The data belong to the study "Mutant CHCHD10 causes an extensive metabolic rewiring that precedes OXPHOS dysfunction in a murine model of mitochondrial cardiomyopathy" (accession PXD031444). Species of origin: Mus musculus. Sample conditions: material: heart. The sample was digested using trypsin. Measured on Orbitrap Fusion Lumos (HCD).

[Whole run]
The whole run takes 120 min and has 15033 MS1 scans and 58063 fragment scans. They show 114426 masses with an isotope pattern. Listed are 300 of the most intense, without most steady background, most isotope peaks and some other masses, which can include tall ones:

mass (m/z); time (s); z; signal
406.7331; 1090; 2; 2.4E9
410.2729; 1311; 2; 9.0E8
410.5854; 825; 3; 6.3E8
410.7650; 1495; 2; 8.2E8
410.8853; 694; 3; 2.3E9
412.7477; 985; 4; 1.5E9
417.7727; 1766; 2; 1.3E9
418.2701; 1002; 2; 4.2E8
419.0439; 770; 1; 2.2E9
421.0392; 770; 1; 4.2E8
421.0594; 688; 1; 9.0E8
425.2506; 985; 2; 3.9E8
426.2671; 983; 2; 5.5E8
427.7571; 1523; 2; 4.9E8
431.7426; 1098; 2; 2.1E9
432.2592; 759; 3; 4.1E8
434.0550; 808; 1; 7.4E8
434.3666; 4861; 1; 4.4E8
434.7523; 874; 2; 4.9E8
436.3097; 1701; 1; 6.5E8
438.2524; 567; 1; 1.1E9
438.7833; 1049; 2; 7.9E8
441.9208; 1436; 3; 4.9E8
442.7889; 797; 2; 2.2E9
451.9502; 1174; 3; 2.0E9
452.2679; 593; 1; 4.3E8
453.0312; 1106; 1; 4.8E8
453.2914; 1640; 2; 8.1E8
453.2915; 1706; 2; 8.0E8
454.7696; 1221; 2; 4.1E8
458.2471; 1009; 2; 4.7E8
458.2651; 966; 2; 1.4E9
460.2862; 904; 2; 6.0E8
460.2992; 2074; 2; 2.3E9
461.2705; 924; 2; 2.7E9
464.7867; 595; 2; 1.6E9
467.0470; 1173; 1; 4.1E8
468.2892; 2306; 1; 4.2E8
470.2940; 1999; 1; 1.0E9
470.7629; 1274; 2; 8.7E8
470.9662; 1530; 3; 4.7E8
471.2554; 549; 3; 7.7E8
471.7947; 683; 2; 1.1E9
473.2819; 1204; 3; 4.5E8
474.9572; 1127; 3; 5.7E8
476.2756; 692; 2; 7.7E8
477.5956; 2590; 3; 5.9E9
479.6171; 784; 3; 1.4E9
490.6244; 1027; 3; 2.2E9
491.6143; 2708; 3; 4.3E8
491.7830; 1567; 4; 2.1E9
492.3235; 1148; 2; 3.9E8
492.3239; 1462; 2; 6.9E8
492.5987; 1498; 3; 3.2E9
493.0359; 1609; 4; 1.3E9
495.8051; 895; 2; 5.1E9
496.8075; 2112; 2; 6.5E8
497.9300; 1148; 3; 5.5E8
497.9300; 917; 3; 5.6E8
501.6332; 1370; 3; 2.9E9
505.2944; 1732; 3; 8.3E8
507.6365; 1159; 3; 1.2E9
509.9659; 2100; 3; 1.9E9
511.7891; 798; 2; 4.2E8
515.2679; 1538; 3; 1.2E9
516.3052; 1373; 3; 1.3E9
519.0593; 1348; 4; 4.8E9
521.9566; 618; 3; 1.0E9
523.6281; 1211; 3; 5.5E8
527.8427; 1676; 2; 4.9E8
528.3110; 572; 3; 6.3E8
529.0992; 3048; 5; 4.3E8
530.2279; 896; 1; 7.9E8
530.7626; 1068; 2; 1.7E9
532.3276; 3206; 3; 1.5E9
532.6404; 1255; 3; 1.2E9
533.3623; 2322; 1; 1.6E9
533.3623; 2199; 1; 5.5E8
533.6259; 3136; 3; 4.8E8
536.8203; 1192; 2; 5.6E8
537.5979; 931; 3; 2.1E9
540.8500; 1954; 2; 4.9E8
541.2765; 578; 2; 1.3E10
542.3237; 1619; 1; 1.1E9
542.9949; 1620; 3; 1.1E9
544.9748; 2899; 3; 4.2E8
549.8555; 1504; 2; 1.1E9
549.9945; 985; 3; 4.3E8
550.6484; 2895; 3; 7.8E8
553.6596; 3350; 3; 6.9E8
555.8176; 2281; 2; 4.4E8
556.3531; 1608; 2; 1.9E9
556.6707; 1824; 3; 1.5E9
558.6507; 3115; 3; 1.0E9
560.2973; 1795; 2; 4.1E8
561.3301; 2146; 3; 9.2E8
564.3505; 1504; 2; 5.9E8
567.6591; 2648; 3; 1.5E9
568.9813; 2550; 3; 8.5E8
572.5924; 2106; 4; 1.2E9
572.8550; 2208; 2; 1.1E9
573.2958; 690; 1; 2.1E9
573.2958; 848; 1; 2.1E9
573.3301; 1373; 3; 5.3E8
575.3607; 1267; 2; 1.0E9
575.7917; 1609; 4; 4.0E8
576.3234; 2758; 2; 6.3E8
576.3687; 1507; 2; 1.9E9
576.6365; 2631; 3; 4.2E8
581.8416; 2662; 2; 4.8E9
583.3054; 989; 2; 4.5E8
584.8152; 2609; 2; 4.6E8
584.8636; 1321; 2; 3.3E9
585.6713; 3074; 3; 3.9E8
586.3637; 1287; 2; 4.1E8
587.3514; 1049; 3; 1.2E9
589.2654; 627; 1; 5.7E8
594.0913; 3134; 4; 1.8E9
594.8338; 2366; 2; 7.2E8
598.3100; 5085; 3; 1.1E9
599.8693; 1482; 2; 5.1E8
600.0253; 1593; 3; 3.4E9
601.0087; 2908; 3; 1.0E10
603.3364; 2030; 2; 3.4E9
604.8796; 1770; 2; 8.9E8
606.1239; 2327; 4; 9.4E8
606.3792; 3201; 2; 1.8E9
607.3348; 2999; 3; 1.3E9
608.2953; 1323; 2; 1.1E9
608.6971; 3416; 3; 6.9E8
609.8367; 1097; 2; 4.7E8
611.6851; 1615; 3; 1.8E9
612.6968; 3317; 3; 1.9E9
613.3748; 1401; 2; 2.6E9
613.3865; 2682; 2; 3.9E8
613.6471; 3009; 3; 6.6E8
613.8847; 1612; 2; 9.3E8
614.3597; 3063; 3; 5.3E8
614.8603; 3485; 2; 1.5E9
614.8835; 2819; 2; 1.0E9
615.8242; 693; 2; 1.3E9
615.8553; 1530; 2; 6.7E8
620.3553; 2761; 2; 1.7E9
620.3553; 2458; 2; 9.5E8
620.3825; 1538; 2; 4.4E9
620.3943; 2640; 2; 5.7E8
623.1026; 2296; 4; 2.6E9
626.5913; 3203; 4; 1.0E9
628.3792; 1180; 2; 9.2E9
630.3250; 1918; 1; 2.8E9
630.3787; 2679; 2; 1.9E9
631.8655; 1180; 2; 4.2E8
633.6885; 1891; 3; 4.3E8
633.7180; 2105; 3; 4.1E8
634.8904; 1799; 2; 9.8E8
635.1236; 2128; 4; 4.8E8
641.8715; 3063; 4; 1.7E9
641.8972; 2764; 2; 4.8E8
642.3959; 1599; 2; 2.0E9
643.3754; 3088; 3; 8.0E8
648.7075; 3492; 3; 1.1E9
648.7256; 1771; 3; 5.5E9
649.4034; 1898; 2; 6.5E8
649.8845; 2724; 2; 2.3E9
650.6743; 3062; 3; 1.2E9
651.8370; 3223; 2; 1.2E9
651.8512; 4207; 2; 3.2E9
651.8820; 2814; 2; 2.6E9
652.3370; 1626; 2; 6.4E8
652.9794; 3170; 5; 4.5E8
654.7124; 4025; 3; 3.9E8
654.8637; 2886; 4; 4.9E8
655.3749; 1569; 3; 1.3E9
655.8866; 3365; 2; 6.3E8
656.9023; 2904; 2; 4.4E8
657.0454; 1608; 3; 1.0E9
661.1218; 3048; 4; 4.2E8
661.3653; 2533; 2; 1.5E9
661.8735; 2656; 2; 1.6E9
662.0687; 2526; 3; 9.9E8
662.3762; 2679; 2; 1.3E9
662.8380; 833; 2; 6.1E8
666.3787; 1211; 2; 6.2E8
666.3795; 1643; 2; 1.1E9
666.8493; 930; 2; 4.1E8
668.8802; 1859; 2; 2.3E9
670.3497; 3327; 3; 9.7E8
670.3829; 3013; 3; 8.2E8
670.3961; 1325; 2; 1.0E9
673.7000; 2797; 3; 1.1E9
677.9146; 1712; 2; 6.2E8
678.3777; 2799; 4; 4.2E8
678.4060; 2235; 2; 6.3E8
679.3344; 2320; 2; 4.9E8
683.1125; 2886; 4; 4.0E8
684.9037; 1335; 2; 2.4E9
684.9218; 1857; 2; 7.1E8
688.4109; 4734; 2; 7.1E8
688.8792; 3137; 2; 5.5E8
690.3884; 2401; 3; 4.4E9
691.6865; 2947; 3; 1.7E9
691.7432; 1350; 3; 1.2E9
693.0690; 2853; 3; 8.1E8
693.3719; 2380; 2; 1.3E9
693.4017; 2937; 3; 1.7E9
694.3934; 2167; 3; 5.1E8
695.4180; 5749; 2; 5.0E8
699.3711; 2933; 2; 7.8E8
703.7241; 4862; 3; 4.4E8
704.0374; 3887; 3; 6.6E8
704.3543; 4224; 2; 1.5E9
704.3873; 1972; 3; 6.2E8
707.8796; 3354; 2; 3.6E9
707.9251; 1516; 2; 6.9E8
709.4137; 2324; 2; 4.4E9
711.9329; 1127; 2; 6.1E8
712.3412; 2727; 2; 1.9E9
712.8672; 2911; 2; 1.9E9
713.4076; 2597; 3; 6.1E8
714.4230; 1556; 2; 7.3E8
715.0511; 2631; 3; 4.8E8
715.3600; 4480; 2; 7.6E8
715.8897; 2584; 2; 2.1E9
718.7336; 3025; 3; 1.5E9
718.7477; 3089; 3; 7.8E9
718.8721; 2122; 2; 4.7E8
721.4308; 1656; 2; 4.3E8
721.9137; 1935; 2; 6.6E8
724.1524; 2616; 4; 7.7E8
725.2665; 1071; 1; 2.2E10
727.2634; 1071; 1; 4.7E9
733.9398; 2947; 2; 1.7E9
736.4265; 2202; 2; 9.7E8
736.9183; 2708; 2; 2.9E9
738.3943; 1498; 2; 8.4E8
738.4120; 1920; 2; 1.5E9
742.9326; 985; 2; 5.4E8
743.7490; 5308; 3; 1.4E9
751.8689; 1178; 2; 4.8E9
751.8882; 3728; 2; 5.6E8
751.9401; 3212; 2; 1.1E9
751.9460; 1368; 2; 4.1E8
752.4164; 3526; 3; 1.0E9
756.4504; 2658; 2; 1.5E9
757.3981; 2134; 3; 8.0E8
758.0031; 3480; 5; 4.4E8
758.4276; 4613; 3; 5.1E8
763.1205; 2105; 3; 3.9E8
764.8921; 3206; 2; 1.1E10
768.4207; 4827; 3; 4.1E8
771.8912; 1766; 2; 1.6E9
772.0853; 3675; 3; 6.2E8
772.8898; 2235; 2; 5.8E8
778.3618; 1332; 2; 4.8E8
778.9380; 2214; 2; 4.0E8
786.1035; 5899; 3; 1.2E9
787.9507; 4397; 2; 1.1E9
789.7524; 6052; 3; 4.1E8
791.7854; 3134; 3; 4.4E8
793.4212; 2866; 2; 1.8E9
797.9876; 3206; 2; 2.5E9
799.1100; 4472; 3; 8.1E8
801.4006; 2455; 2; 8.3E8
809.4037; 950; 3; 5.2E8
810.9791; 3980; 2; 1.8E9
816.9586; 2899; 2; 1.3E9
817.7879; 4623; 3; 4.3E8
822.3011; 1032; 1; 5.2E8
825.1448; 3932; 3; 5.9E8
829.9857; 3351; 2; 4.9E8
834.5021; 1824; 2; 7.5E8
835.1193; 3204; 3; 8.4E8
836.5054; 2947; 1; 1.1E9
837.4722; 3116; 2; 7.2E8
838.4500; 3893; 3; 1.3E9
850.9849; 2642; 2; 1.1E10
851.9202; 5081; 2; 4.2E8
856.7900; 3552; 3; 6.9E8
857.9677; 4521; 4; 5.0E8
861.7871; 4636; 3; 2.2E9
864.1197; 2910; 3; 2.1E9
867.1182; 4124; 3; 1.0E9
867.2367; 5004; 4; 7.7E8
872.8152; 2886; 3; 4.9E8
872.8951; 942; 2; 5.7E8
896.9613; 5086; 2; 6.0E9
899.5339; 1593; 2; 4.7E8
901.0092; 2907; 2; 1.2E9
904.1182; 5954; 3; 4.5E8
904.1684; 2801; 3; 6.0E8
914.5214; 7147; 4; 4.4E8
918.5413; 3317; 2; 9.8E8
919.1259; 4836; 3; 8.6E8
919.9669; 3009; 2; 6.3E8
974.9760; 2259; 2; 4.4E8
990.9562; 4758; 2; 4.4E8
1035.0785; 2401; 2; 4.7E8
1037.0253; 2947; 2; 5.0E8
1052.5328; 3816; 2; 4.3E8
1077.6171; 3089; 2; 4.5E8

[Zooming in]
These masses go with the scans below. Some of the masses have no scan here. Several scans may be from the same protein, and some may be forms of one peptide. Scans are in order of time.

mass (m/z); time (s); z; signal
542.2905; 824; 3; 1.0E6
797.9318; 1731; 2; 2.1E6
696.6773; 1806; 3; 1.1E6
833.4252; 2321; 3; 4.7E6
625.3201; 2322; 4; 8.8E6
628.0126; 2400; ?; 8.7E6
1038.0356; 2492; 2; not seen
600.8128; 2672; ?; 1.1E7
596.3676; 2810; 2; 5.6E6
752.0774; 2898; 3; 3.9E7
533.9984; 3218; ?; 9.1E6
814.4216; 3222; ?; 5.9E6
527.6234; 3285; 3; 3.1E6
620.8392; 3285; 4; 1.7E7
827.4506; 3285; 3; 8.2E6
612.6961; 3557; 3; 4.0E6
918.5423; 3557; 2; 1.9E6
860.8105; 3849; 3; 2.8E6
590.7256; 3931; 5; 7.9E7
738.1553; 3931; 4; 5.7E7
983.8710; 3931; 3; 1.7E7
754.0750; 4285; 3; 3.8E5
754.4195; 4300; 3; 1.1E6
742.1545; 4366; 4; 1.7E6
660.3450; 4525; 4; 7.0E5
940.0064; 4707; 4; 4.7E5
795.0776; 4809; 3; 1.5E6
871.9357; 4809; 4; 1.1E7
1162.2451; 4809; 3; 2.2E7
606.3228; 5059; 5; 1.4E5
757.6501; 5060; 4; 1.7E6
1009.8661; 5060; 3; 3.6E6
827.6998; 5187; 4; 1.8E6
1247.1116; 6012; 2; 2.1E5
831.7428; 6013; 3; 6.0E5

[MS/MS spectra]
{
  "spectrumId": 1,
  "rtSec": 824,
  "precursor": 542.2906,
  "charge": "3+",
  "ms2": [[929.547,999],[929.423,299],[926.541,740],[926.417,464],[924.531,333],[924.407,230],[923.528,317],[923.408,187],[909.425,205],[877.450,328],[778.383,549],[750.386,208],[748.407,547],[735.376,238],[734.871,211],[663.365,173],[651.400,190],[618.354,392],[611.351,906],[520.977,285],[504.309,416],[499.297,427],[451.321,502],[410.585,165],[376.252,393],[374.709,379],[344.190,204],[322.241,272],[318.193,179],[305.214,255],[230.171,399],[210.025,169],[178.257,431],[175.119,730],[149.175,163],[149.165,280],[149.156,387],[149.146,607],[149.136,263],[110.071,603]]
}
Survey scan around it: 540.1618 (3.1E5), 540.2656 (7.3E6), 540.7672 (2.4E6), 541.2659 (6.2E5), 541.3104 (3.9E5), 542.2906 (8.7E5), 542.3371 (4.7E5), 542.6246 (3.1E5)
Matches:
1) [+304.2071]-AQNC[+57.0215]VHC[+57.0215]K[+304.2071] (0.99)
Assignments:
  451.321 y1 +K[+304.2071]
  611.351 y2 +C[+57.0215]
  748.407 y3 +H
  374.709 y3^2+
  376.252 b1 +[+304.2071]-A
  504.309 b2 +Q
  618.354 b3 +N
  778.383 b4 +C[+57.0215]
  877.450 b5 +V
  750.386 a4
  110.071 imm(H)
  305.214 tag ion

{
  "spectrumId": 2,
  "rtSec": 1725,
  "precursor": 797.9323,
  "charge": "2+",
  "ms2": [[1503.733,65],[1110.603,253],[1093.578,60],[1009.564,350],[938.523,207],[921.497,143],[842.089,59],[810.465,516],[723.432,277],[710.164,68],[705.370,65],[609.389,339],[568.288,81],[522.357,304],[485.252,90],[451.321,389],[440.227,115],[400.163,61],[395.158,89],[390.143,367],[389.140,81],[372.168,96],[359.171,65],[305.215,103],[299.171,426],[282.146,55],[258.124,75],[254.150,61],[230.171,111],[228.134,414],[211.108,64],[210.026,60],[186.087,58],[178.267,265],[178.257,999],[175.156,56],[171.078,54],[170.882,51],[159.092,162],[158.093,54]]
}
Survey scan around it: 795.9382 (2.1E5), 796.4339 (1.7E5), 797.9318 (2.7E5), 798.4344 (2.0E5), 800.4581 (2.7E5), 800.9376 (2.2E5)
Matches:
1) INAWTAQSNSAK[+304.2071] (0.99)
Assignments:
  451.321 y1 +K[+304.2071]
  522.357 y2 +A
  609.389 y3 +S
  723.432 y4 +N
  810.465 y5 +S
  938.523 y6 +Q
  1009.564 y7 +A
  1110.603 y8 +T
  228.134 b2 +IN
  299.171 b3 +A
  485.252 b4 +W
  921.497 y6-NH3
  1093.578 y8-NH3
  211.108 b2-NH3
  282.146 b3-NH3
  568.288 b5-H2O
  158.093 internal NA-CO
  186.087 internal NA
  258.124 internal AW
  359.171 internal AWT
  372.168 internal NAW
  159.092 imm(W)
  305.215 tag ion

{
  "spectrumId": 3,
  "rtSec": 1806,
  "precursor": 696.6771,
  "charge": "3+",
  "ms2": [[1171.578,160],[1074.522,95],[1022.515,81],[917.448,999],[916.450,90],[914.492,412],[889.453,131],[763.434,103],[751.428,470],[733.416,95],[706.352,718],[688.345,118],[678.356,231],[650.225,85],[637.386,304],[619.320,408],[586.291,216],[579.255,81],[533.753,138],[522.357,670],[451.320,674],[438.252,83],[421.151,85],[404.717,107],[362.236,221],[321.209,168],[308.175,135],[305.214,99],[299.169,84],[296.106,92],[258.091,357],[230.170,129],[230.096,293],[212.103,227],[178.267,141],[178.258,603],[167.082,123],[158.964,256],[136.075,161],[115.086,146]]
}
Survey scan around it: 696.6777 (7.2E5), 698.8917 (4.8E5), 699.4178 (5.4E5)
Matches:
1) [+304.2071]-GPC[+57.0215]SPNPC[+57.0215]YNDAK[+304.2071] (0.99)
Assignments:
  451.320 y1 +K[+304.2071]
  522.357 y2 +A
  637.386 y3 +D
  751.428 y4 +N
  914.492 y5 +Y
  1074.522 y6 +C[+57.0215]
  1171.578 y7 +P
  586.291 y7^2+
  362.236 b1 +[+304.2071]-G
  619.320 b3 +PC[+57.0215]
  706.352 b4 +S
  917.448 b6 +PN
  733.416 y4-H2O
  688.345 b4-H2O
  678.356 a4
  889.453 a6
  212.103 internal PN
  230.096 internal PC[+57.0215]-CO
  258.091 internal PC[+57.0215]
  421.151 internal PC[+57.0215]Y
  650.225 internal PC[+57.0215]YND
  136.075 imm(Y)
  305.214 tag ion

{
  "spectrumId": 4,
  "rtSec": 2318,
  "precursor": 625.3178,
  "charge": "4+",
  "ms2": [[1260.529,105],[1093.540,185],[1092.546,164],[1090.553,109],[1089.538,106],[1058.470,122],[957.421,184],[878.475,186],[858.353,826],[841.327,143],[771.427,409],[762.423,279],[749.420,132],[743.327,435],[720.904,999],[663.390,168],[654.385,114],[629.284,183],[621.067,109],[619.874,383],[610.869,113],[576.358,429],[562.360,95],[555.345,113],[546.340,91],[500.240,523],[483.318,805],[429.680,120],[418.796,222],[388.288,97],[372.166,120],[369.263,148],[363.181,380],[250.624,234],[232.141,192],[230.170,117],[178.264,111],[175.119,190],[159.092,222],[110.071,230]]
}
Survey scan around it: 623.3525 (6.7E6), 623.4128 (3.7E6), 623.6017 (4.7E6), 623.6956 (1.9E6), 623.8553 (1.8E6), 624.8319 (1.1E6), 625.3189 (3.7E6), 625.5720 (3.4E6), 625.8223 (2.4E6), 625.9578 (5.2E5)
Matches:
1) [+304.2071]-K[+304.2071]VEWSSDTVDNEHMGR (0.90)
Assignments:
  175.119 y1 +R
  232.141 y2 +G
  363.181 y3 +M
  500.240 y4 +H
  250.624 y4^2+
  629.284 y5 +E
  743.327 y6 +N
  372.166 y6^2+
  858.353 y7 +D
  429.680 y7^2+
  957.421 y8 +V
  1058.470 y9 +T
  1260.529 y11 +SD
  369.263 b1^2+ +[+304.2071]-K[+304.2071]
  418.796 b2^2+ +V
  483.318 b3^2+ +E
  576.358 b4^2+ +W
  619.874 b5^2+ +S
  663.390 b6^2+ +S
  720.904 b7^2+ +D
  771.427 b8^2+ +T
  878.475 b10^2+ +VD
  841.327 y7-NH3
  610.869 b5-H2O^2+
  654.385 b6-H2O^2+
  762.423 b8-H2O^2+
  621.067 prec-NH3^4+
  110.071 imm(H)
  159.092 imm(W)

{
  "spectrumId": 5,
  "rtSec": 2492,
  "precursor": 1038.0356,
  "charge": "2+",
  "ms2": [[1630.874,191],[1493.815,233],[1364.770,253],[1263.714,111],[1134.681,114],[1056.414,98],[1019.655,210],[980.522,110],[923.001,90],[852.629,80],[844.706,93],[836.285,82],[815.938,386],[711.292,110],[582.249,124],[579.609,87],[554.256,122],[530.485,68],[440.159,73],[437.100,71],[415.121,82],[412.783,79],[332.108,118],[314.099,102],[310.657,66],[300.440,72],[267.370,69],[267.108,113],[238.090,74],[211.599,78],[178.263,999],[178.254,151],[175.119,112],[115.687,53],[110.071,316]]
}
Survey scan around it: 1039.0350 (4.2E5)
Matches:
1) DDTLHETEDVK[+304.2071]EAIR (0.99)
Assignments:
  175.119 y1 +R
  1019.655 y6
  1134.681 y7 +D
  1263.714 y8 +E
  1364.770 y9 +T
  1493.815 y10 +E
  1630.874 y11 +H
  815.938 y11^2+
  923.001 y13^2+ +TL
  980.522 y14^2+ +D
  332.108 b3 +DDT
  582.249 b5 +LH
  711.292 b6 +E
  1056.414 b9 +TED
  314.099 b3-H2O
  554.256 a5
  267.108 internal HE
  110.071 imm(H)

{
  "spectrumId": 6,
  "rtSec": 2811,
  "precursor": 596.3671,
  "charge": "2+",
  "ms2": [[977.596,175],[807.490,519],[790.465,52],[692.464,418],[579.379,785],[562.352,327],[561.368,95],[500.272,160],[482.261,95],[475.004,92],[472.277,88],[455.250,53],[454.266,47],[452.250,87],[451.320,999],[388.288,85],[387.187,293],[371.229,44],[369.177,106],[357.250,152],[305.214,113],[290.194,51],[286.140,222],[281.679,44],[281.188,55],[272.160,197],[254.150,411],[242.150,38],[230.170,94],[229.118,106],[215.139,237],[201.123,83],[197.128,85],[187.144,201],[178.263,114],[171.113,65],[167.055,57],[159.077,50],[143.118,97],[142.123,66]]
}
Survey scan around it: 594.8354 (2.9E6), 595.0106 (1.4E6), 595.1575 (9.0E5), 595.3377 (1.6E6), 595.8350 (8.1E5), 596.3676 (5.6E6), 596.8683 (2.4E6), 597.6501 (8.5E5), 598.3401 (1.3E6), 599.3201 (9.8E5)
Matches:
1) ITGLDLQK[+304.2071] (0.99)
Assignments:
  451.320 y1 +K[+304.2071]
  579.379 y2 +Q
  692.464 y3 +L
  807.490 y4 +D
  977.596 y6 +GL
  215.139 b2 +IT
  272.160 b3 +G
  500.272 b5 +LD
  561.368 y2-H2O
  562.352 y2-NH3
  790.465 y4-NH3
  197.128 b2-H2O
  254.150 b3-H2O
  482.261 b5-H2O
  187.144 a2
  472.277 a5
  143.118 internal GL-CO
  159.077 internal TG
  171.113 internal GL
  201.123 internal LD-CO
  229.118 internal LD
  242.150 internal LQ
  286.140 internal GLD
  387.187 internal TGLD
  305.214 tag ion

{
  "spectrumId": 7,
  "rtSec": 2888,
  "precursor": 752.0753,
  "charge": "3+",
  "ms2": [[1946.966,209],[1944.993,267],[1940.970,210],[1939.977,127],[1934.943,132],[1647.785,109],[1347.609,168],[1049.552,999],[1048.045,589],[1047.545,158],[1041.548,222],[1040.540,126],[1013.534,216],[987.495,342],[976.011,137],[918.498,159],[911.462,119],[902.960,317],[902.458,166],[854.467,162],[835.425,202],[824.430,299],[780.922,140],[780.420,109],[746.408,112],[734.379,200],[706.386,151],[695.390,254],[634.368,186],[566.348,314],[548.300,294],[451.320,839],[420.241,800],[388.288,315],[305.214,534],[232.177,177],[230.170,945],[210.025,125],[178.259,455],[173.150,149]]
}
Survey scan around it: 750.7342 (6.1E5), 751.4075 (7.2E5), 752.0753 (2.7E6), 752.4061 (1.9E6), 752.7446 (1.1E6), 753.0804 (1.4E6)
Matches:
1) [+304.2071]-DQWTK[+304.2071]YEEDK[+304.2071] (0.99)
Assignments:
  451.320 y1 +K[+304.2071]
  566.348 y2 +D
  695.390 y3 +E
  824.430 y4 +E
  987.495 y5 +Y
  420.241 b1 +[+304.2071]-D
  548.300 b2 +Q
  734.379 b3 +W
  835.425 b4 +T
  634.368 b5^2+ +K[+304.2071]
  780.420 b7^2+ +YE
  902.458 b9^2+ +ED
  706.386 a3
  746.408 prec-NH3^3+
  305.214 tag ion
  780.922 b7^2+ isotope
  902.960 b9^2+ isotope

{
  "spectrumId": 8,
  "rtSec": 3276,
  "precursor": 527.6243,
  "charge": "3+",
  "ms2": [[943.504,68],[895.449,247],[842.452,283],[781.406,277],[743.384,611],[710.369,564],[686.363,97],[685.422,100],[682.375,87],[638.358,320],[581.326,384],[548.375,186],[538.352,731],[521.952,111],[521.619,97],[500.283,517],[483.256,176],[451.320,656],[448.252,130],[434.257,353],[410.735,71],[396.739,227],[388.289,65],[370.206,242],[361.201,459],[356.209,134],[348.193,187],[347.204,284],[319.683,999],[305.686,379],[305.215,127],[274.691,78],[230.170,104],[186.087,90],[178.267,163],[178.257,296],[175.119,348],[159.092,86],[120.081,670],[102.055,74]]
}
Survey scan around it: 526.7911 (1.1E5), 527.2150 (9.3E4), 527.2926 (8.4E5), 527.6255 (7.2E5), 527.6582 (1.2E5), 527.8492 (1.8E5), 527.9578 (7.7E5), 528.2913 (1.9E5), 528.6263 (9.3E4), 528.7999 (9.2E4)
Matches:
1) [+304.2071]-VD[-18.0106]HTVGWPLDR (0.85)
2) something else (0.15)
Assignments:
  175.119 y1 +R
  500.283 y4 +PLD
  686.363 y5 +W
  743.384 y6 +G
  842.452 y7 +V
  943.504 y8 +T
  638.358 b3 +[+304.2071]-VD[-18.0106]H
  319.683 b3^2+
  370.206 b4^2+ +T
  448.252 b6^2+ +VG
  483.256 y4-NH3
  361.201 b4-H2O^2+
  410.735 b5-H2O^2+
  521.619 prec-H2O^3+
  159.092 imm(W)
  305.215 tag ion
  521.952 prec-H2O^3+ isotope

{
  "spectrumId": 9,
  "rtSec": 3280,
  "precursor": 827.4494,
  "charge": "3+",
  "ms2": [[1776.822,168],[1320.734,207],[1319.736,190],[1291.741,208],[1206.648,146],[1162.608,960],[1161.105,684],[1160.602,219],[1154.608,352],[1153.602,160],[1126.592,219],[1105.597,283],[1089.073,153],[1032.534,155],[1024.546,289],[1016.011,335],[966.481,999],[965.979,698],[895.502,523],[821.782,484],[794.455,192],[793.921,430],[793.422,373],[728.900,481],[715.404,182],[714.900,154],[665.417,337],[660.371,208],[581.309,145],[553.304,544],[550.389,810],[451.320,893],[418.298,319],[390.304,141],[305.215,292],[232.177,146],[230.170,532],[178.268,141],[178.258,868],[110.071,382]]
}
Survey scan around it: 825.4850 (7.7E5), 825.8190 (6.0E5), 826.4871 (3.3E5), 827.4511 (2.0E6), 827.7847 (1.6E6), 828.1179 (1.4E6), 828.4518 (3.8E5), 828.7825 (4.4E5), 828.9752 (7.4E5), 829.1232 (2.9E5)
Matches:
1) [+304.2071]-LGLMRDDTLHETEDVK[+304.2071] (0.99)
Assignments:
  451.320 y1 +K[+304.2071]
  550.389 y2 +V
  665.417 y3 +D
  794.455 y4 +E
  895.502 y5 +T
  1024.546 y6 +E
  581.309 y7^2+ +H
  418.298 b1 +[+304.2071]-L
  1105.597 b7
  553.304 b7^2+
  1206.648 b8 +T
  1319.736 b9 +L
  660.371 b9^2+
  728.900 b10^2+ +H
  793.422 b11^2+ +E
  965.979 b14^2+ +TED
  390.304 a1
  1291.741 a9
  821.782 prec-NH3^3+
  110.071 imm(H)
  305.215 tag ion
  793.921 b11^2+ isotope
  966.481 b14^2+ isotope
  1320.734 b9 isotope

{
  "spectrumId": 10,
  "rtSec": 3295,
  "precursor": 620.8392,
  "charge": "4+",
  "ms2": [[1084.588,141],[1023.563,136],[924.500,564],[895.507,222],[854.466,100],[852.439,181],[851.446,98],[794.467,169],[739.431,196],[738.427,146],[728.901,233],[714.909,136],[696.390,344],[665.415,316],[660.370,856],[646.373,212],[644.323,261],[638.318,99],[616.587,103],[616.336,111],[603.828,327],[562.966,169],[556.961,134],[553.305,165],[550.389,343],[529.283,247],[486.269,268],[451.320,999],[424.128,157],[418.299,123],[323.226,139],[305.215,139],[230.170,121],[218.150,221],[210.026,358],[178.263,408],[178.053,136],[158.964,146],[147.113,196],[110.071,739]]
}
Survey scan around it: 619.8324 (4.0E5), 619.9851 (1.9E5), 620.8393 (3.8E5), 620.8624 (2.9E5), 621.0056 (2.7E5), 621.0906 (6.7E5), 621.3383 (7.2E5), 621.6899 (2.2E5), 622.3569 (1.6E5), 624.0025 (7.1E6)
The same neutral mass as scan 9, at another charge and at about the same time. The peaks in common include that scan's b7^2+, b9^2+, b10^2+, y1, y2, y3, y4 and y5.
Matches:
1) [+304.2071]-LGLMRDDTLHETEDVK[+304.2071] (0.99)
Assignments:
  451.320 y1 +K[+304.2071]
  550.389 y2 +V
  665.415 y3 +D
  794.467 y4 +E
  895.507 y5 +T
  418.299 b1 +[+304.2071]-L
  553.305 b7^2+
  603.828 b8^2+ +T
  660.370 b9^2+ +L
  728.901 b10^2+ +H
  486.269 b10^3+
  529.283 b11^3+ +E
  562.966 b12^3+ +T
  644.323 b14^3+ +ED
  616.336 prec-H2O^4+
  616.587 prec-NH3^4+
  110.071 imm(H)
  305.215 tag ion

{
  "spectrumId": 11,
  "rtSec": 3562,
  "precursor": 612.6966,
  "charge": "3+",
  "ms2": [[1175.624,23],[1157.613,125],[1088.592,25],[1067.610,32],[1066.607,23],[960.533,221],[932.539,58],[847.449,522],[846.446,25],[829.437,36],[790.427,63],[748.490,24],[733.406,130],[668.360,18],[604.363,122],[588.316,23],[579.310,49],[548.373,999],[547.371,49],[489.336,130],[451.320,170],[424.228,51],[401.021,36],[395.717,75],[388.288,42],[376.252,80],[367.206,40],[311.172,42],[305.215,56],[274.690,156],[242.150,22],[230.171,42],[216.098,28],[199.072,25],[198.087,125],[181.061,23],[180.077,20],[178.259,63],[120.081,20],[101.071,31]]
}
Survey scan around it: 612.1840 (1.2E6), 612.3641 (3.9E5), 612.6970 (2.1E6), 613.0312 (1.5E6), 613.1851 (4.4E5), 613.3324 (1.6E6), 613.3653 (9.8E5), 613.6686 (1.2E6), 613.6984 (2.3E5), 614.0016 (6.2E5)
Matches:
1) [+304.2071]-ALN[+0.9840]EGGLQSIPK[+304.2071] (0.99)
Assignments:
  451.320 y1 +K[+304.2071]
  548.373 y2 +P
  274.690 y2^2+
  748.490 y4 +SI
  376.252 b1 +[+304.2071]-A
  489.336 b2 +L
  604.363 b3 +N[+0.9840]
  733.406 b4 +E
  790.427 b5 +G
  847.449 b6 +G
  960.533 b7 +L
  1088.592 b8 +Q
  1175.624 b9 +S
  829.437 b6-H2O
  1157.613 b9-H2O
  932.539 a7
  198.087 internal QS-H2O
  216.098 internal QS
  242.150 internal LQ
  101.071 imm(Q)
  305.215 tag ion

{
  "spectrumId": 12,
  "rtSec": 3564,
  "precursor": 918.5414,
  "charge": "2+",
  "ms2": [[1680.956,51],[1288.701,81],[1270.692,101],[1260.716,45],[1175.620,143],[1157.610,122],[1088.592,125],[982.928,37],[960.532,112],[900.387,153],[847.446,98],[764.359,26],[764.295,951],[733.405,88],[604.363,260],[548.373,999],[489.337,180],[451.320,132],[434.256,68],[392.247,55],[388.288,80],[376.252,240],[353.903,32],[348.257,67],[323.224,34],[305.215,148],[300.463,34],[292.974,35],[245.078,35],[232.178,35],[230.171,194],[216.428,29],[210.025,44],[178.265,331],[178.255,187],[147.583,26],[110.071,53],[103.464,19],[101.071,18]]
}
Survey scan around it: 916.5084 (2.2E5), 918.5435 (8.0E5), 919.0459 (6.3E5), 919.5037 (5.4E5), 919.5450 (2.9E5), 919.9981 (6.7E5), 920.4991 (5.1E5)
The same neutral mass as scan 11, at another charge and at about the same time. Recurring here: that scan's b3, b4, b6, b7, b8, b9, y1 and y2.
Matches:
1) [+304.2071]-ALN[+0.9840]EGGLQSIPK[+304.2071] (0.99)
Assignments:
  451.320 y1 +K[+304.2071]
  548.373 y2 +P
  376.252 b1 +[+304.2071]-A
  489.337 b2 +L
  604.363 b3 +N[+0.9840]
  733.405 b4 +E
  847.446 b6 +GG
  960.532 b7 +L
  1088.592 b8 +Q
  1175.620 b9 +S
  1288.701 b10 +I
  1157.610 b9-H2O
  1270.692 b10-H2O
  348.257 a1
  1260.716 a10
  245.078 internal N[+0.9840]E
  101.071 imm(Q)
  305.215 tag ion

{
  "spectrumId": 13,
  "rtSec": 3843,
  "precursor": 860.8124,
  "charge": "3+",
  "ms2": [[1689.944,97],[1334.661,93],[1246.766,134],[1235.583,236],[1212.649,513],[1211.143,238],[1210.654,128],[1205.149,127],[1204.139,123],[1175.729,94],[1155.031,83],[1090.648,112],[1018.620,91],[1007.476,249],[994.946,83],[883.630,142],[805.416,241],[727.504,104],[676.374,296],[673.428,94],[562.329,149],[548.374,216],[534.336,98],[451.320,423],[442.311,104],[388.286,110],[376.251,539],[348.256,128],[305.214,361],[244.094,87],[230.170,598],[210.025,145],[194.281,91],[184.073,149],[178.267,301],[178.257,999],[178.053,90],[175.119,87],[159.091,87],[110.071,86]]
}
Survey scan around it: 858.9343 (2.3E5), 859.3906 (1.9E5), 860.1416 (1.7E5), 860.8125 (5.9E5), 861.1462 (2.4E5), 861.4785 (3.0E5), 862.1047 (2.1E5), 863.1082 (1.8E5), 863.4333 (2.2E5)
Matches:
1) [+304.2071]-AWNESDLDVAYEK[+304.2071]K[+304.2071] (0.99)
Assignments:
  451.320 y1 +K[+304.2071]
  883.630 y2 +K[+304.2071]
  442.311 y2^2+
  1175.729 y4 +YE
  1246.766 y5 +A
  376.251 b1 +[+304.2071]-A
  562.329 b2 +W
  676.374 b3 +N
  805.416 b4 +E
  1007.476 b6 +SD
  1235.583 b8 +LD
  1334.661 b9 +V
  348.256 a1
  534.336 a2
  159.091 imm(W)
  305.214 tag ion

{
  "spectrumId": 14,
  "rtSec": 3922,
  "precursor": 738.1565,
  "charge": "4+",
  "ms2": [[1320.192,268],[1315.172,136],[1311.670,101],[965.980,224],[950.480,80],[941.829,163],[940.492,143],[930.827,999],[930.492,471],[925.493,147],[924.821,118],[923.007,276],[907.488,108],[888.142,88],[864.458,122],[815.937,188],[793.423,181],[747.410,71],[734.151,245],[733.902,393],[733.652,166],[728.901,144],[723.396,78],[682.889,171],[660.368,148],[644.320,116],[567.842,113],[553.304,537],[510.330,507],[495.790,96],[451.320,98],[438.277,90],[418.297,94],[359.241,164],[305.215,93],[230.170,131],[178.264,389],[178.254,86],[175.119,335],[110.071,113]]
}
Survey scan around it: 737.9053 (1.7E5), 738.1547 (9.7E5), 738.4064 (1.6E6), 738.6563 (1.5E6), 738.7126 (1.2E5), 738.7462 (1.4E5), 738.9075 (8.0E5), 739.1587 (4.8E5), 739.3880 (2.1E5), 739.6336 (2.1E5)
Compared with scan 10, this peptide measures about 469.27 Da heavier. Shared peaks include that scan's b1, b7^2+, b9^2+, b10^2+ and b14^3+.
Matches:
1) [+304.2071]-LGLMRDDTLHETEDVK[+304.2071]EAIR (0.99)
Assignments:
  175.119 y1 +R
  359.241 y3 +AI
  510.330 y6^2+ +VK[+304.2071]E
  567.842 y7^2+ +D
  682.889 y9^2+ +TE
  747.410 y10^2+ +E
  815.937 y11^2+ +H
  923.007 y13^2+ +TL
  418.297 b1 +[+304.2071]-L
  438.277 b5^2+
  495.790 b6^2+ +D
  553.304 b7^2+ +D
  660.368 b9^2+ +TL
  728.901 b10^2+ +H
  793.423 b11^2+ +E
  965.980 b14^2+ +TED
  644.320 b14^3+
  864.458 b17^3+ +VK[+304.2071]E
  888.142 b18^3+ +A
  733.652 prec-H2O^4+
  733.902 prec-NH3^4+
  110.071 imm(H)
  305.215 tag ion
  734.151 prec-NH3^4+ isotope

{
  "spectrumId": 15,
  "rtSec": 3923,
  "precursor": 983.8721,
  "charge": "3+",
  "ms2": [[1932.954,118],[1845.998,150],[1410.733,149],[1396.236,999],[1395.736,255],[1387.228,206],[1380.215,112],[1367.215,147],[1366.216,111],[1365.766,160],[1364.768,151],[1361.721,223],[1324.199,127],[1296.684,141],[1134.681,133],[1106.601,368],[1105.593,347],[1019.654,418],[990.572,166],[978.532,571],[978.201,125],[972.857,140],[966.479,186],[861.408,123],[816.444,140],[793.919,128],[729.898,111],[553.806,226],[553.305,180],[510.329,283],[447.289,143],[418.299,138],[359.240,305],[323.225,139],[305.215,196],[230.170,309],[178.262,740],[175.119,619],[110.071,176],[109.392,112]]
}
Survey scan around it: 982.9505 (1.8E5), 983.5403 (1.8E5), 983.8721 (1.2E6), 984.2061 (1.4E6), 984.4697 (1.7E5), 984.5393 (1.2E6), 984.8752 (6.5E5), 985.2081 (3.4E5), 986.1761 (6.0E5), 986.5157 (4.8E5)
The same neutral mass as scan 14, in a different charge state and at about the same time. Shared peaks include scan 14's b1, b7^2+, y1, y3 and y6^2+.
Matches:
1) [+304.2071]-LGLMRDDTLHETEDVK[+304.2071]EAIR (0.90)
Assignments:
  175.119 y1 +R
  359.240 y3 +AI
  1019.654 y6 +VK[+304.2071]E
  510.329 y6^2+
  1134.681 y7 +D
  1364.768 y9 +TE
  418.299 b1 +[+304.2071]-L
  990.572 b6
  1105.593 b7 +D
  553.305 b7^2+
  978.201 prec-NH3^3+
  110.071 imm(H)
  305.215 tag ion
  553.806 b7^2+ isotope
  1106.601 b7 isotope
  1365.766 y9 isotope

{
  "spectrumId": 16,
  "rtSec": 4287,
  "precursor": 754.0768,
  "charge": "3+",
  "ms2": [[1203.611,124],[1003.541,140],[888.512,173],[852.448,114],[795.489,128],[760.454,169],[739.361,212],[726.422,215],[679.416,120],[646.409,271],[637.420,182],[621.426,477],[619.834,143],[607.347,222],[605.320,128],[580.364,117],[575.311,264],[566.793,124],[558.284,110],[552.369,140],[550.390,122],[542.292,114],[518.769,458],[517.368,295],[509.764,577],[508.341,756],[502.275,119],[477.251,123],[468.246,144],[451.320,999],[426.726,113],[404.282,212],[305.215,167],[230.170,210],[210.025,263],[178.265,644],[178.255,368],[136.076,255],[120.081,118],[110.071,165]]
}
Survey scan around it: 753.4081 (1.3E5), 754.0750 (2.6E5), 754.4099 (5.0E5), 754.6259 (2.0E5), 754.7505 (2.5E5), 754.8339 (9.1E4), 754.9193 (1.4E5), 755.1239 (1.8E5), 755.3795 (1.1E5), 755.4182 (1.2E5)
Matches:
1) [+304.2071]-VIENQDEAC[+57.0215]YILGK[+304.2071] (0.99)
Assignments:
  451.320 y1 +K[+304.2071]
  508.341 y2 +G
  621.426 y3 +L
  404.282 b1 +[+304.2071]-V
  517.368 b2 +I
  646.409 b3 +E
  760.454 b4 +N
  888.512 b5 +Q
  1003.541 b6 +D
  1203.611 b8 +EA
  136.076 imm(Y)
  305.215 tag ion

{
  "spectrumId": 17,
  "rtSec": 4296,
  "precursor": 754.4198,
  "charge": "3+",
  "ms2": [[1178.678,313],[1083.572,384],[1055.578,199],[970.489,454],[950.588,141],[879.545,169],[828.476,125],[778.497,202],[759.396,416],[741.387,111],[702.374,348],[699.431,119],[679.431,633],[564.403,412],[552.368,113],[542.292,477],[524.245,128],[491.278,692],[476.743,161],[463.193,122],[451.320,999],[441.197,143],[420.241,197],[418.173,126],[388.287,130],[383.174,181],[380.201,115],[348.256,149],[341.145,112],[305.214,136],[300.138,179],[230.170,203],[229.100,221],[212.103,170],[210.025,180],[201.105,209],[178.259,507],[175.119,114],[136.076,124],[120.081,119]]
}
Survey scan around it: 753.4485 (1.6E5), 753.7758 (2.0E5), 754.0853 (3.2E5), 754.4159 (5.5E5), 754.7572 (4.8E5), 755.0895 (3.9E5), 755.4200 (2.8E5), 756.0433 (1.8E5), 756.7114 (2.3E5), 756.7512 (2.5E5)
Matches:
1) [+304.2071]-DAPNGPNLPMATVDIK[+304.2071] (0.99)
Assignments:
  451.320 y1 +K[+304.2071]
  564.403 y2 +I
  679.431 y3 +D
  778.497 y4 +V
  879.545 y5 +T
  950.588 y6 +A
  1178.678 y8 +PM
  420.241 b1 +[+304.2071]-D
  491.278 b2 +A
  702.374 b4 +PN
  759.396 b5 +G
  970.489 b7 +PN
  1083.572 b8 +L
  741.387 b5-H2O
  1055.578 a8
  201.105 internal PM-CO
  212.103 internal PN
  229.100 internal PM
  300.138 internal PMA
  305.214 tag ion

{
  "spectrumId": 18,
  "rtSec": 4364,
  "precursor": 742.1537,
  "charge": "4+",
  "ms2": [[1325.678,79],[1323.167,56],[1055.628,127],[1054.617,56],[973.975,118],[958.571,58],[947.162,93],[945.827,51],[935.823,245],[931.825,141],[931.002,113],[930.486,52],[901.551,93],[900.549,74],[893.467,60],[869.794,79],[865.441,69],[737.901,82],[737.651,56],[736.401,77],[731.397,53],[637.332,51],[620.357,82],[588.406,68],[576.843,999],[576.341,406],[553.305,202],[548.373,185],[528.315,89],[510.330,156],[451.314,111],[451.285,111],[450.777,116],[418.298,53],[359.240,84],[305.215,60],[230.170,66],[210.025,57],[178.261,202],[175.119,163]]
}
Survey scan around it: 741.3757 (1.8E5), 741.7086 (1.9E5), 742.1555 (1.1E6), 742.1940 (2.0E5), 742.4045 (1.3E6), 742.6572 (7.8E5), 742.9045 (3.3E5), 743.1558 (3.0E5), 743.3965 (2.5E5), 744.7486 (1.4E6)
Compared with scan 14, the neutral mass is about 15.99 Da heavier. The peaks in common include that scan's b1, y1, y3 and y6^2+. Moved by the same mass, divided by the ion's charge: scan 14's b14^2+ to 973.975, b17^3+ to 869.794, b18^3+ to 893.467.
Matches:
1) [+304.2071]-LGLM[+15.9949]RDDTLHETEDVK[+304.2071]EAIR (0.70)
2) [+304.2071]-LGLMRDDTLH[+15.9949]ETEDVK[+304.2071]EAIR (0.20)
Positional isomers that this scan does not fully resolve.
Assignments for the first candidate:
  175.119 y1 +R
  359.240 y3 +AI
  510.330 y6^2+ +VK[+304.2071]E
  418.298 b1 +[+304.2071]-L
  588.406 b3 +GL
  973.975 b14^2+
  869.794 b17^3+ +VK[+304.2071]E
  893.467 b18^3+ +A
  737.651 prec-H2O^4+
  737.901 prec-NH3^4+
  305.215 tag ion

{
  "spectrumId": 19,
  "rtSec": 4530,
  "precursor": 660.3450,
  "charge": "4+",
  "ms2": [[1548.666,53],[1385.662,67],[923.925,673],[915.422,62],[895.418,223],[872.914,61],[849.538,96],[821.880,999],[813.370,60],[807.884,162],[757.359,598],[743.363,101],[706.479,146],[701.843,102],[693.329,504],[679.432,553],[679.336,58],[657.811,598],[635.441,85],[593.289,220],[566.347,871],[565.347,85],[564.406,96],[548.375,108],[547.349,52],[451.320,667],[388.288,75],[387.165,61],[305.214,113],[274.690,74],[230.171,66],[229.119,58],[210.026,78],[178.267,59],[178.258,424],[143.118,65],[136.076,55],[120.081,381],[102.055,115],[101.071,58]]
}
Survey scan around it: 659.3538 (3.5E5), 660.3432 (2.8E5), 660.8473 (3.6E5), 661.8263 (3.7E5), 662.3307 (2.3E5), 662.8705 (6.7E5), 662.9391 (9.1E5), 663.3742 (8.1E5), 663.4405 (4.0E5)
Matches:
1) [+304.2071]-DRYMSPMEAQEFGILDK[+304.2071] (0.99)
Assignments:
  451.320 y1 +K[+304.2071]
  566.347 y2 +D
  679.432 y3 +L
  849.538 y5 +GI
  593.289 b7^2+
  657.811 b8^2+ +E
  1385.662 b9 +A
  693.329 b9^2+
  757.359 b10^2+ +Q
  821.880 b11^2+ +E
  895.418 b12^2+ +F
  923.925 b13^2+ +G
  813.370 b11-NH3^2+
  229.119 internal LD
  101.071 imm(Q)
  102.055 imm(E)
  120.081 imm(F)
  136.076 imm(Y)
  305.214 tag ion

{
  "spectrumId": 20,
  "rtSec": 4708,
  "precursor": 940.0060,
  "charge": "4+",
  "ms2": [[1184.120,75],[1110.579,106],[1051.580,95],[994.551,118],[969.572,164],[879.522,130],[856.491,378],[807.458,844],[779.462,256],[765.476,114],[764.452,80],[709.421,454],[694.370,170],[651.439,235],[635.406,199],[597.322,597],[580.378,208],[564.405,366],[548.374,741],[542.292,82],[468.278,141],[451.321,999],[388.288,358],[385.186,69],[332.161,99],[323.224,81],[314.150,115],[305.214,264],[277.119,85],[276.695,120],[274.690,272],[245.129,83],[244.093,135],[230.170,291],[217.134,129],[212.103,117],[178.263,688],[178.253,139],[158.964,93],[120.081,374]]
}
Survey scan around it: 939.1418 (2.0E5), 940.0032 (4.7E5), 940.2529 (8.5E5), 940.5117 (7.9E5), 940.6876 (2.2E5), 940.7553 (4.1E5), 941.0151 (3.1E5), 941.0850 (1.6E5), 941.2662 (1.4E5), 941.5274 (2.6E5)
Matches:
1) K[+304.2071]FEFIQDESGGDK[+304.2071]EFLGNLDNNSLK[+304.2071] (0.75)
2) [+304.2071]-KFEFIQDESGGDK[+304.2071]EFLGNLDNNSLK[+304.2071] (0.15)
Positional isomers that this scan does not fully resolve.
Assignments for the first candidate:
  451.321 y1 +K[+304.2071]
  564.405 y2 +L
  651.439 y3 +S
  765.476 y4 +N
  879.522 y5 +N
  994.551 y6 +D
  580.378 b2 +K[+304.2071]F
  709.421 b3 +E
  856.491 b4 +F
  969.572 b5 +I
  120.081 imm(F)
  305.214 tag ion

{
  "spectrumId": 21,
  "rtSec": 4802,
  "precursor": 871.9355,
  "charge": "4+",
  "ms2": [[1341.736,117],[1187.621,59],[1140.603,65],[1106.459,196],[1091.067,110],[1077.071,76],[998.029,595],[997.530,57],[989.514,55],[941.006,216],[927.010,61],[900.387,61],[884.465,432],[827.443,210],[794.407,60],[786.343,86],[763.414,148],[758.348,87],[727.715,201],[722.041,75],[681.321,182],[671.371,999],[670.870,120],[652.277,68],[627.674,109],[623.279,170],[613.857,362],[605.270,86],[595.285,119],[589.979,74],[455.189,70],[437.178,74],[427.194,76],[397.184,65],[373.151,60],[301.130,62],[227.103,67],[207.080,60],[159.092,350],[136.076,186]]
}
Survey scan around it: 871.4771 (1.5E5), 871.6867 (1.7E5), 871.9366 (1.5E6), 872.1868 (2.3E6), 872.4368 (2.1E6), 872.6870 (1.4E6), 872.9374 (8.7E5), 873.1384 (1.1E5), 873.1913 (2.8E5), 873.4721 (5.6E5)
Matches:
1) [+304.2071]-TC[+57.0215]DIK[+304.2071]DPSQNINWVVPEGGGGPAYNGM (0.99)
Assignments:
  207.080 y2 +GM
  652.277 y6
  1106.459 y12
  681.321 b3 +[+304.2071]-TC[+57.0215]D
  794.407 b4 +I
  613.857 b5^2+ +K[+304.2071]
  1341.736 b6 +D
  671.371 b6^2+
  763.414 b8^2+ +PS
  827.443 b9^2+ +Q
  884.465 b10^2+ +N
  941.006 b11^2+ +I
  998.029 b12^2+ +N
  1091.067 b13^2+ +W
  1140.603 b14^2+ +V
  989.514 b12-NH3^2+
  227.103 internal PE
  301.130 internal NW
  427.194 internal PSQN
  455.189 internal PEGGGG
  136.076 imm(Y)
  159.092 imm(W)

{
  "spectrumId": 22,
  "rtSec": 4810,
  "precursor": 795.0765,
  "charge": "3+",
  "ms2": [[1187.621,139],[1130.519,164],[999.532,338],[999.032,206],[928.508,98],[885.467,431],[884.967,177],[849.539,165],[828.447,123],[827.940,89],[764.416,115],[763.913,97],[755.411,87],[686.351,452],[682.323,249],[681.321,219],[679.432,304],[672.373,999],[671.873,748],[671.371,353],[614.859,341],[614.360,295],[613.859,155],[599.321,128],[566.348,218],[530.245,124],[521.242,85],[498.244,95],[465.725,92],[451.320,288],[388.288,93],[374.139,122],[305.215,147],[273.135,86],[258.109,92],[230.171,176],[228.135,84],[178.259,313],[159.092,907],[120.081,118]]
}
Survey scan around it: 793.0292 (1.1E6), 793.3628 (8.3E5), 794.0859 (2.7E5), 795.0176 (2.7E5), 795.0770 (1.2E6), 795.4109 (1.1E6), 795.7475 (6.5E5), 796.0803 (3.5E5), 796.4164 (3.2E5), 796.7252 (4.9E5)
Compared with scan 19, this peptide measures about 255.14 Da lighter. Recurring here: that scan's y1, y2, y3 and y5. Moved by the same mass: that scan's b9 to 1130.519 (b7 here).
Matches:
1) [+304.2071]-YMSPM[+15.9949]EAQEFGILDK[+304.2071] (0.99)
Assignments:
  451.320 y1 +K[+304.2071]
  566.348 y2 +D
  679.432 y3 +L
  849.539 y5 +GI
  599.321 b2 +[+304.2071]-YM
  686.351 b3 +S
  1130.519 b7
  120.081 imm(F)
  305.215 tag ion

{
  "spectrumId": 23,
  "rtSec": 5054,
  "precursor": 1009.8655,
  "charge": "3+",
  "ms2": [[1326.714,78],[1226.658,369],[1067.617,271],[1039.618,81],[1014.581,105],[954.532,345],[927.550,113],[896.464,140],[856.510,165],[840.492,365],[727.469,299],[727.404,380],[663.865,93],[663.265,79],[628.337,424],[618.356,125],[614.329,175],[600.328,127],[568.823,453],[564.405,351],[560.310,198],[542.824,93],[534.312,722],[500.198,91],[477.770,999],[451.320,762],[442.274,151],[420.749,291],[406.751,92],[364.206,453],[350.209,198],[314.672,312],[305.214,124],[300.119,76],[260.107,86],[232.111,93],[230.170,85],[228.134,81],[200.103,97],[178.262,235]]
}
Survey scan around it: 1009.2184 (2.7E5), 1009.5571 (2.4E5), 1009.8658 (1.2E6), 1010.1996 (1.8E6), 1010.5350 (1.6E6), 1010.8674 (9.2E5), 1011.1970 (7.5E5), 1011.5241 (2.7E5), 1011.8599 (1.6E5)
Matches:
1) [+304.2071]-HADVLNLC[+57.0215]VAQFEPDSAEYIK[+304.2071] (0.99)
Assignments:
  451.320 y1 +K[+304.2071]
  564.405 y2 +I
  727.469 y3 +Y
  856.510 y4 +E
  927.550 y5 +A
  1014.581 y6 +S
  1226.658 y8 +PD
  442.274 b1 +[+304.2071]-H
  628.337 b3 +AD
  314.672 b3^2+
  727.404 b4 +V
  364.206 b4^2+
  840.492 b5 +L
  420.749 b5^2+
  954.532 b6 +N
  477.770 b6^2+
  1067.617 b7 +L
  534.312 b7^2+
  614.329 b8^2+ +C[+57.0215]
  1326.714 b9 +V
  663.865 b9^2+
  1039.618 a7
  200.103 internal AQ
  228.134 internal LN
  232.111 internal C[+57.0215]V-CO
  260.107 internal C[+57.0215]V
  300.119 internal PDS
  500.198 internal PDSAE
  663.265 internal PDSAEY
  305.214 tag ion

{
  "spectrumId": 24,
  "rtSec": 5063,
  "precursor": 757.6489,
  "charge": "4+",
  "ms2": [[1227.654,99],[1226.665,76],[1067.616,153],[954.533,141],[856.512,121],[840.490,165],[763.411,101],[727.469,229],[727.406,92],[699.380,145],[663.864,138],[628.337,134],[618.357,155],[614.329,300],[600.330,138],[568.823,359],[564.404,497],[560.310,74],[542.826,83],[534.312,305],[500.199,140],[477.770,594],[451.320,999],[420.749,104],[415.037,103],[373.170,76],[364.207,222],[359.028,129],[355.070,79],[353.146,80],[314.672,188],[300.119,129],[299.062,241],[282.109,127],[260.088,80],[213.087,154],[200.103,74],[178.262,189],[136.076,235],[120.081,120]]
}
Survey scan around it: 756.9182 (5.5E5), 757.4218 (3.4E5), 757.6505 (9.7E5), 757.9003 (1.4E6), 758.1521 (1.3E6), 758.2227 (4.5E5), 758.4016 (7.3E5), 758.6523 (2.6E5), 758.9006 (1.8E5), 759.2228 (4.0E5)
The same neutral mass as scan 23, in a different charge state and at about the same time. Recurring here: that scan's b7^2+, b8^2+, b9^2+, y1, y2, y3, y4 and y8.
Matches:
1) [+304.2071]-HADVLNLC[+57.0215]VAQFEPDSAEYIK[+304.2071] (0.99)
Assignments:
  451.320 y1 +K[+304.2071]
  564.404 y2 +I
  727.469 y3 +Y
  856.512 y4 +E
  1226.665 y8
  628.337 b3 +[+304.2071]-HAD
  314.672 b3^2+
  727.406 b4 +V
  364.207 b4^2+
  840.490 b5 +L
  420.749 b5^2+
  954.533 b6 +N
  477.770 b6^2+
  1067.616 b7 +L
  534.312 b7^2+
  1227.654 b8 +C[+57.0215]
  614.329 b8^2+
  663.864 b9^2+ +V
  699.380 b10^2+ +A
  763.411 b11^2+ +Q
  200.103 internal AQ
  213.087 internal PD
  282.109 internal PDS-H2O
  300.119 internal PDS
  500.199 internal PDSAE
  120.081 imm(F)
  136.076 imm(Y)

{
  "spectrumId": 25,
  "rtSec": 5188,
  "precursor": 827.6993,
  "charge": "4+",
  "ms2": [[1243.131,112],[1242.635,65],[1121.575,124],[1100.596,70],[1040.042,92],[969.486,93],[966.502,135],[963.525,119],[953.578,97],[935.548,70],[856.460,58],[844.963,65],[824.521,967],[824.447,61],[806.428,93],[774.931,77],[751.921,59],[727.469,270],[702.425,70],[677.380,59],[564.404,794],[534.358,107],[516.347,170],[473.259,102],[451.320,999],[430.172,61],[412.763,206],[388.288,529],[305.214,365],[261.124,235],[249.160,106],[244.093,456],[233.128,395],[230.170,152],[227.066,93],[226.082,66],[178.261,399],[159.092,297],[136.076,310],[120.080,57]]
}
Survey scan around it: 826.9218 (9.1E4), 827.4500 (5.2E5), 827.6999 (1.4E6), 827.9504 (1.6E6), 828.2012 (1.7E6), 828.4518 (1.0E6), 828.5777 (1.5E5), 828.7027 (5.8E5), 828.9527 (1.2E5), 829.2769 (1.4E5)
Matches:
1) DQWTK[+304.2071]YEEDK[+304.2071]FYLEPYLK[+304.2071] (0.99)
Assignments:
  451.320 y1 +K[+304.2071]
  564.404 y2 +L
  727.469 y3 +Y
  824.521 y4 +P
  412.763 y4^2+
  244.093 b2 +DQ
  430.172 b3 +W
  963.525 b5 +TK[+304.2071]
  966.502 b10^2+
  1040.042 b11^2+ +F
  1121.575 b12^2+ +Y
  1242.635 b14^2+ +LE
  935.548 y5-H2O
  226.082 b2-H2O
  227.066 b2-NH3
  473.259 b5-H2O^2+
  233.128 internal PY-CO
  261.124 internal PY
  516.347 internal TK[+304.2071]-H2O
  534.358 internal TK[+304.2071]
  677.380 internal EDK[+304.2071]
  806.428 internal EEDK[+304.2071]
  824.447 internal EDK[+304.2071]F
  120.080 imm(F)
  136.076 imm(Y)
  159.092 imm(W)
  305.214 tag ion
  1243.131 b14^2+ isotope

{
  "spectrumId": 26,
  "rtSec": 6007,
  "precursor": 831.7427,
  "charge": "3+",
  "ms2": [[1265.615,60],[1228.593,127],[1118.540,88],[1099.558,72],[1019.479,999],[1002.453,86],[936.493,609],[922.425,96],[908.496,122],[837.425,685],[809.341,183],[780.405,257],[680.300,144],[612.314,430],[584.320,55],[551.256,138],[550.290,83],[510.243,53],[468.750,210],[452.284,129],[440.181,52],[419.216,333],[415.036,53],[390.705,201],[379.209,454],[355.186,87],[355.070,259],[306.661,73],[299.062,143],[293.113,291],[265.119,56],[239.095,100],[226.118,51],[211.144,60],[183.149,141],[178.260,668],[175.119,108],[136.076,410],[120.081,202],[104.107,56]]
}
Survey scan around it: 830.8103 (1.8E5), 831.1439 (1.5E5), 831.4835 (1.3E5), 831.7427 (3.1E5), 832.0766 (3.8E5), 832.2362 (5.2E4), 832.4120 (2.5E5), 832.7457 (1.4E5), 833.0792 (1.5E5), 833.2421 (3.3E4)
Matches:
1) [+304.2071]-FC[+57.0215]PAGVYEFVPLEQ[+0.9840]GDGFR (0.99)
Assignments:
  175.119 y1 +R
  379.209 y3 +GF
  551.256 y5 +GD
  680.300 y6 +Q[+0.9840]
  809.341 y7 +E
  922.425 y8 +L
  1019.479 y9 +P
  510.243 y9^2+
  1118.540 y10 +V
  1265.615 y11 +F
  452.284 b1 +[+304.2071]-F
  612.314 b2 +C[+57.0215]
  780.405 b4 +PA
  837.425 b5 +G
  936.493 b6 +V
  1099.558 b7 +Y
  1228.593 b8 +E
  1002.453 y9-NH3
  584.320 a2
  908.496 a6
  183.149 internal PL-CO
  211.144 internal PL
  226.118 internal PAG
  265.119 internal YE-CO
  293.113 internal YE
  440.181 internal YEF
  120.081 imm(F)
  136.076 imm(Y)

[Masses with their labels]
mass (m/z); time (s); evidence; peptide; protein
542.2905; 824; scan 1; [+304.2071]-AQNC[+57.0215]VHC[+57.0215]K[+304.2071]; Etfdh
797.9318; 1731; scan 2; INAWTAQSNSAK[+304.2071]; Mfge8
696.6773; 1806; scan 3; [+304.2071]-GPC[+57.0215]SPNPC[+57.0215]YNDAK[+304.2071]; Mfge8
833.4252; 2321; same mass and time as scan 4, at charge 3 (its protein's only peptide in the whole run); [+304.2071]-K[+304.2071]VEWSSDTVDNEHMGR; Ppp1r11 (rests on one peptide)
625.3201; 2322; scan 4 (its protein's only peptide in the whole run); [+304.2071]-K[+304.2071]VEWSSDTVDNEHMGR; Ppp1r11 (rests on one peptide)
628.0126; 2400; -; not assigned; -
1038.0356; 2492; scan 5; DDTLHETEDVK[+304.2071]EAIR; Uqcrb
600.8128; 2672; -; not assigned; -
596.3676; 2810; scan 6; ITGLDLQK[+304.2071]; Mrps22
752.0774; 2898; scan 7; [+304.2071]-DQWTK[+304.2071]YEEDK[+304.2071]; Uqcrb
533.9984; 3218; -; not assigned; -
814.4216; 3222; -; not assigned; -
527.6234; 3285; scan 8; [+304.2071]-VD[-18.0106]HTVGWPLDR; Etfdh
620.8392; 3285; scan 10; [+304.2071]-LGLMRDDTLHETEDVK[+304.2071]; Uqcrb
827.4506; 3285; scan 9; [+304.2071]-LGLMRDDTLHETEDVK[+304.2071]; Uqcrb
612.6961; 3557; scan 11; [+304.2071]-ALN[+0.9840]EGGLQSIPK[+304.2071]; Etfdh
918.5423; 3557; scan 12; [+304.2071]-ALN[+0.9840]EGGLQSIPK[+304.2071]; Etfdh
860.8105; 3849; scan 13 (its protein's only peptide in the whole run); [+304.2071]-AWNESDLDVAYEK[+304.2071]K[+304.2071]; Ppp1r13l (rests on one peptide)
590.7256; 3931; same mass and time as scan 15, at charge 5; [+304.2071]-LGLMRDDTLHETEDVK[+304.2071]EAIR; Uqcrb
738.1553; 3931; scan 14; [+304.2071]-LGLMRDDTLHETEDVK[+304.2071]EAIR; Uqcrb
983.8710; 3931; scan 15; [+304.2071]-LGLMRDDTLHETEDVK[+304.2071]EAIR; Uqcrb
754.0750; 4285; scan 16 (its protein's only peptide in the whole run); [+304.2071]-VIENQDEAC[+57.0215]YILGK[+304.2071]; Nbeal1 (rests on one peptide)
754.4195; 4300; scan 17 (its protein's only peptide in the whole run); [+304.2071]-DAPNGPNLPMATVDIK[+304.2071]; Wasl (rests on one peptide)
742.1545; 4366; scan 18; [+304.2071]-LGLM[+15.9949]RDDTLHETEDVK[+304.2071]EAIR (site uncertain); Uqcrb
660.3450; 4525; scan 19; [+304.2071]-DRYMSPMEAQEFGILDK[+304.2071]; Clpp
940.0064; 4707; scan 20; K[+304.2071]FEFIQDESGGDK[+304.2071]EFLGNLDNNSLK[+304.2071] (site uncertain); Mfge8
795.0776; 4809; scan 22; [+304.2071]-YMSPM[+15.9949]EAQEFGILDK[+304.2071]; Clpp
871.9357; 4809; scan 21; [+304.2071]-TC[+57.0215]DIK[+304.2071]DPSQNINWVVPEGGGGPAYNGM; Etfdh
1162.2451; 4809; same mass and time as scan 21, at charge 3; [+304.2071]-TC[+57.0215]DIK[+304.2071]DPSQNINWVVPEGGGGPAYNGM; Etfdh
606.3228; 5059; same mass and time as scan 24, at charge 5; [+304.2071]-HADVLNLC[+57.0215]VAQFEPDSAEYIK[+304.2071]; Mrps22
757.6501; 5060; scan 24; [+304.2071]-HADVLNLC[+57.0215]VAQFEPDSAEYIK[+304.2071]; Mrps22
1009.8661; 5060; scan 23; [+304.2071]-HADVLNLC[+57.0215]VAQFEPDSAEYIK[+304.2071]; Mrps22
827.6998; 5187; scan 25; DQWTK[+304.2071]YEEDK[+304.2071]FYLEPYLK[+304.2071]; Uqcrb
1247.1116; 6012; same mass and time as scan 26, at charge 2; [+304.2071]-FC[+57.0215]PAGVYEFVPLEQ[+0.9840]GDGFR; Etfdh
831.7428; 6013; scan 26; [+304.2071]-FC[+57.0215]PAGVYEFVPLEQ[+0.9840]GDGFR; Etfdh

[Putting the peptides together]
- Scans 1, 8, 11, 12, 21 and 26: 5 peptides of Electron transfer flavoprotein-ubiquinone oxidoreductase, mitochondrial (Etfdh, Q921G7). These scans cover residues 290-300, 364-375, 559-577 and 582-616 of its 616 residues.
- Scans 2, 3 and 20: 3 peptides of Lactadherin (Mfge8, P21956). These scans cover residues 66-78, 246-270 and 353-364 of its 463 residues.
- Scans 5, 7, 9, 10, 14, 15, 18 and 25: 5 peptides of Cytochrome b-c1 complex subunit 7 (Uqcrb, Q9D855). These scans cover residues 30-49 and 79-96 of its 111 residues.
- Scans 6, 23 and 24: 2 peptides of Small ribosomal subunit protein mS22 (Mrps22, Q9CXW2). These scans cover residues 81-88 and 223-243 of its 359 residues.
- Scans 19 and 22: 2 peptides of ATP-dependent Clp protease proteolytic subunit, mitochondrial (Clpp, O88696). These scans cover residues 223-239 of its 272 residues.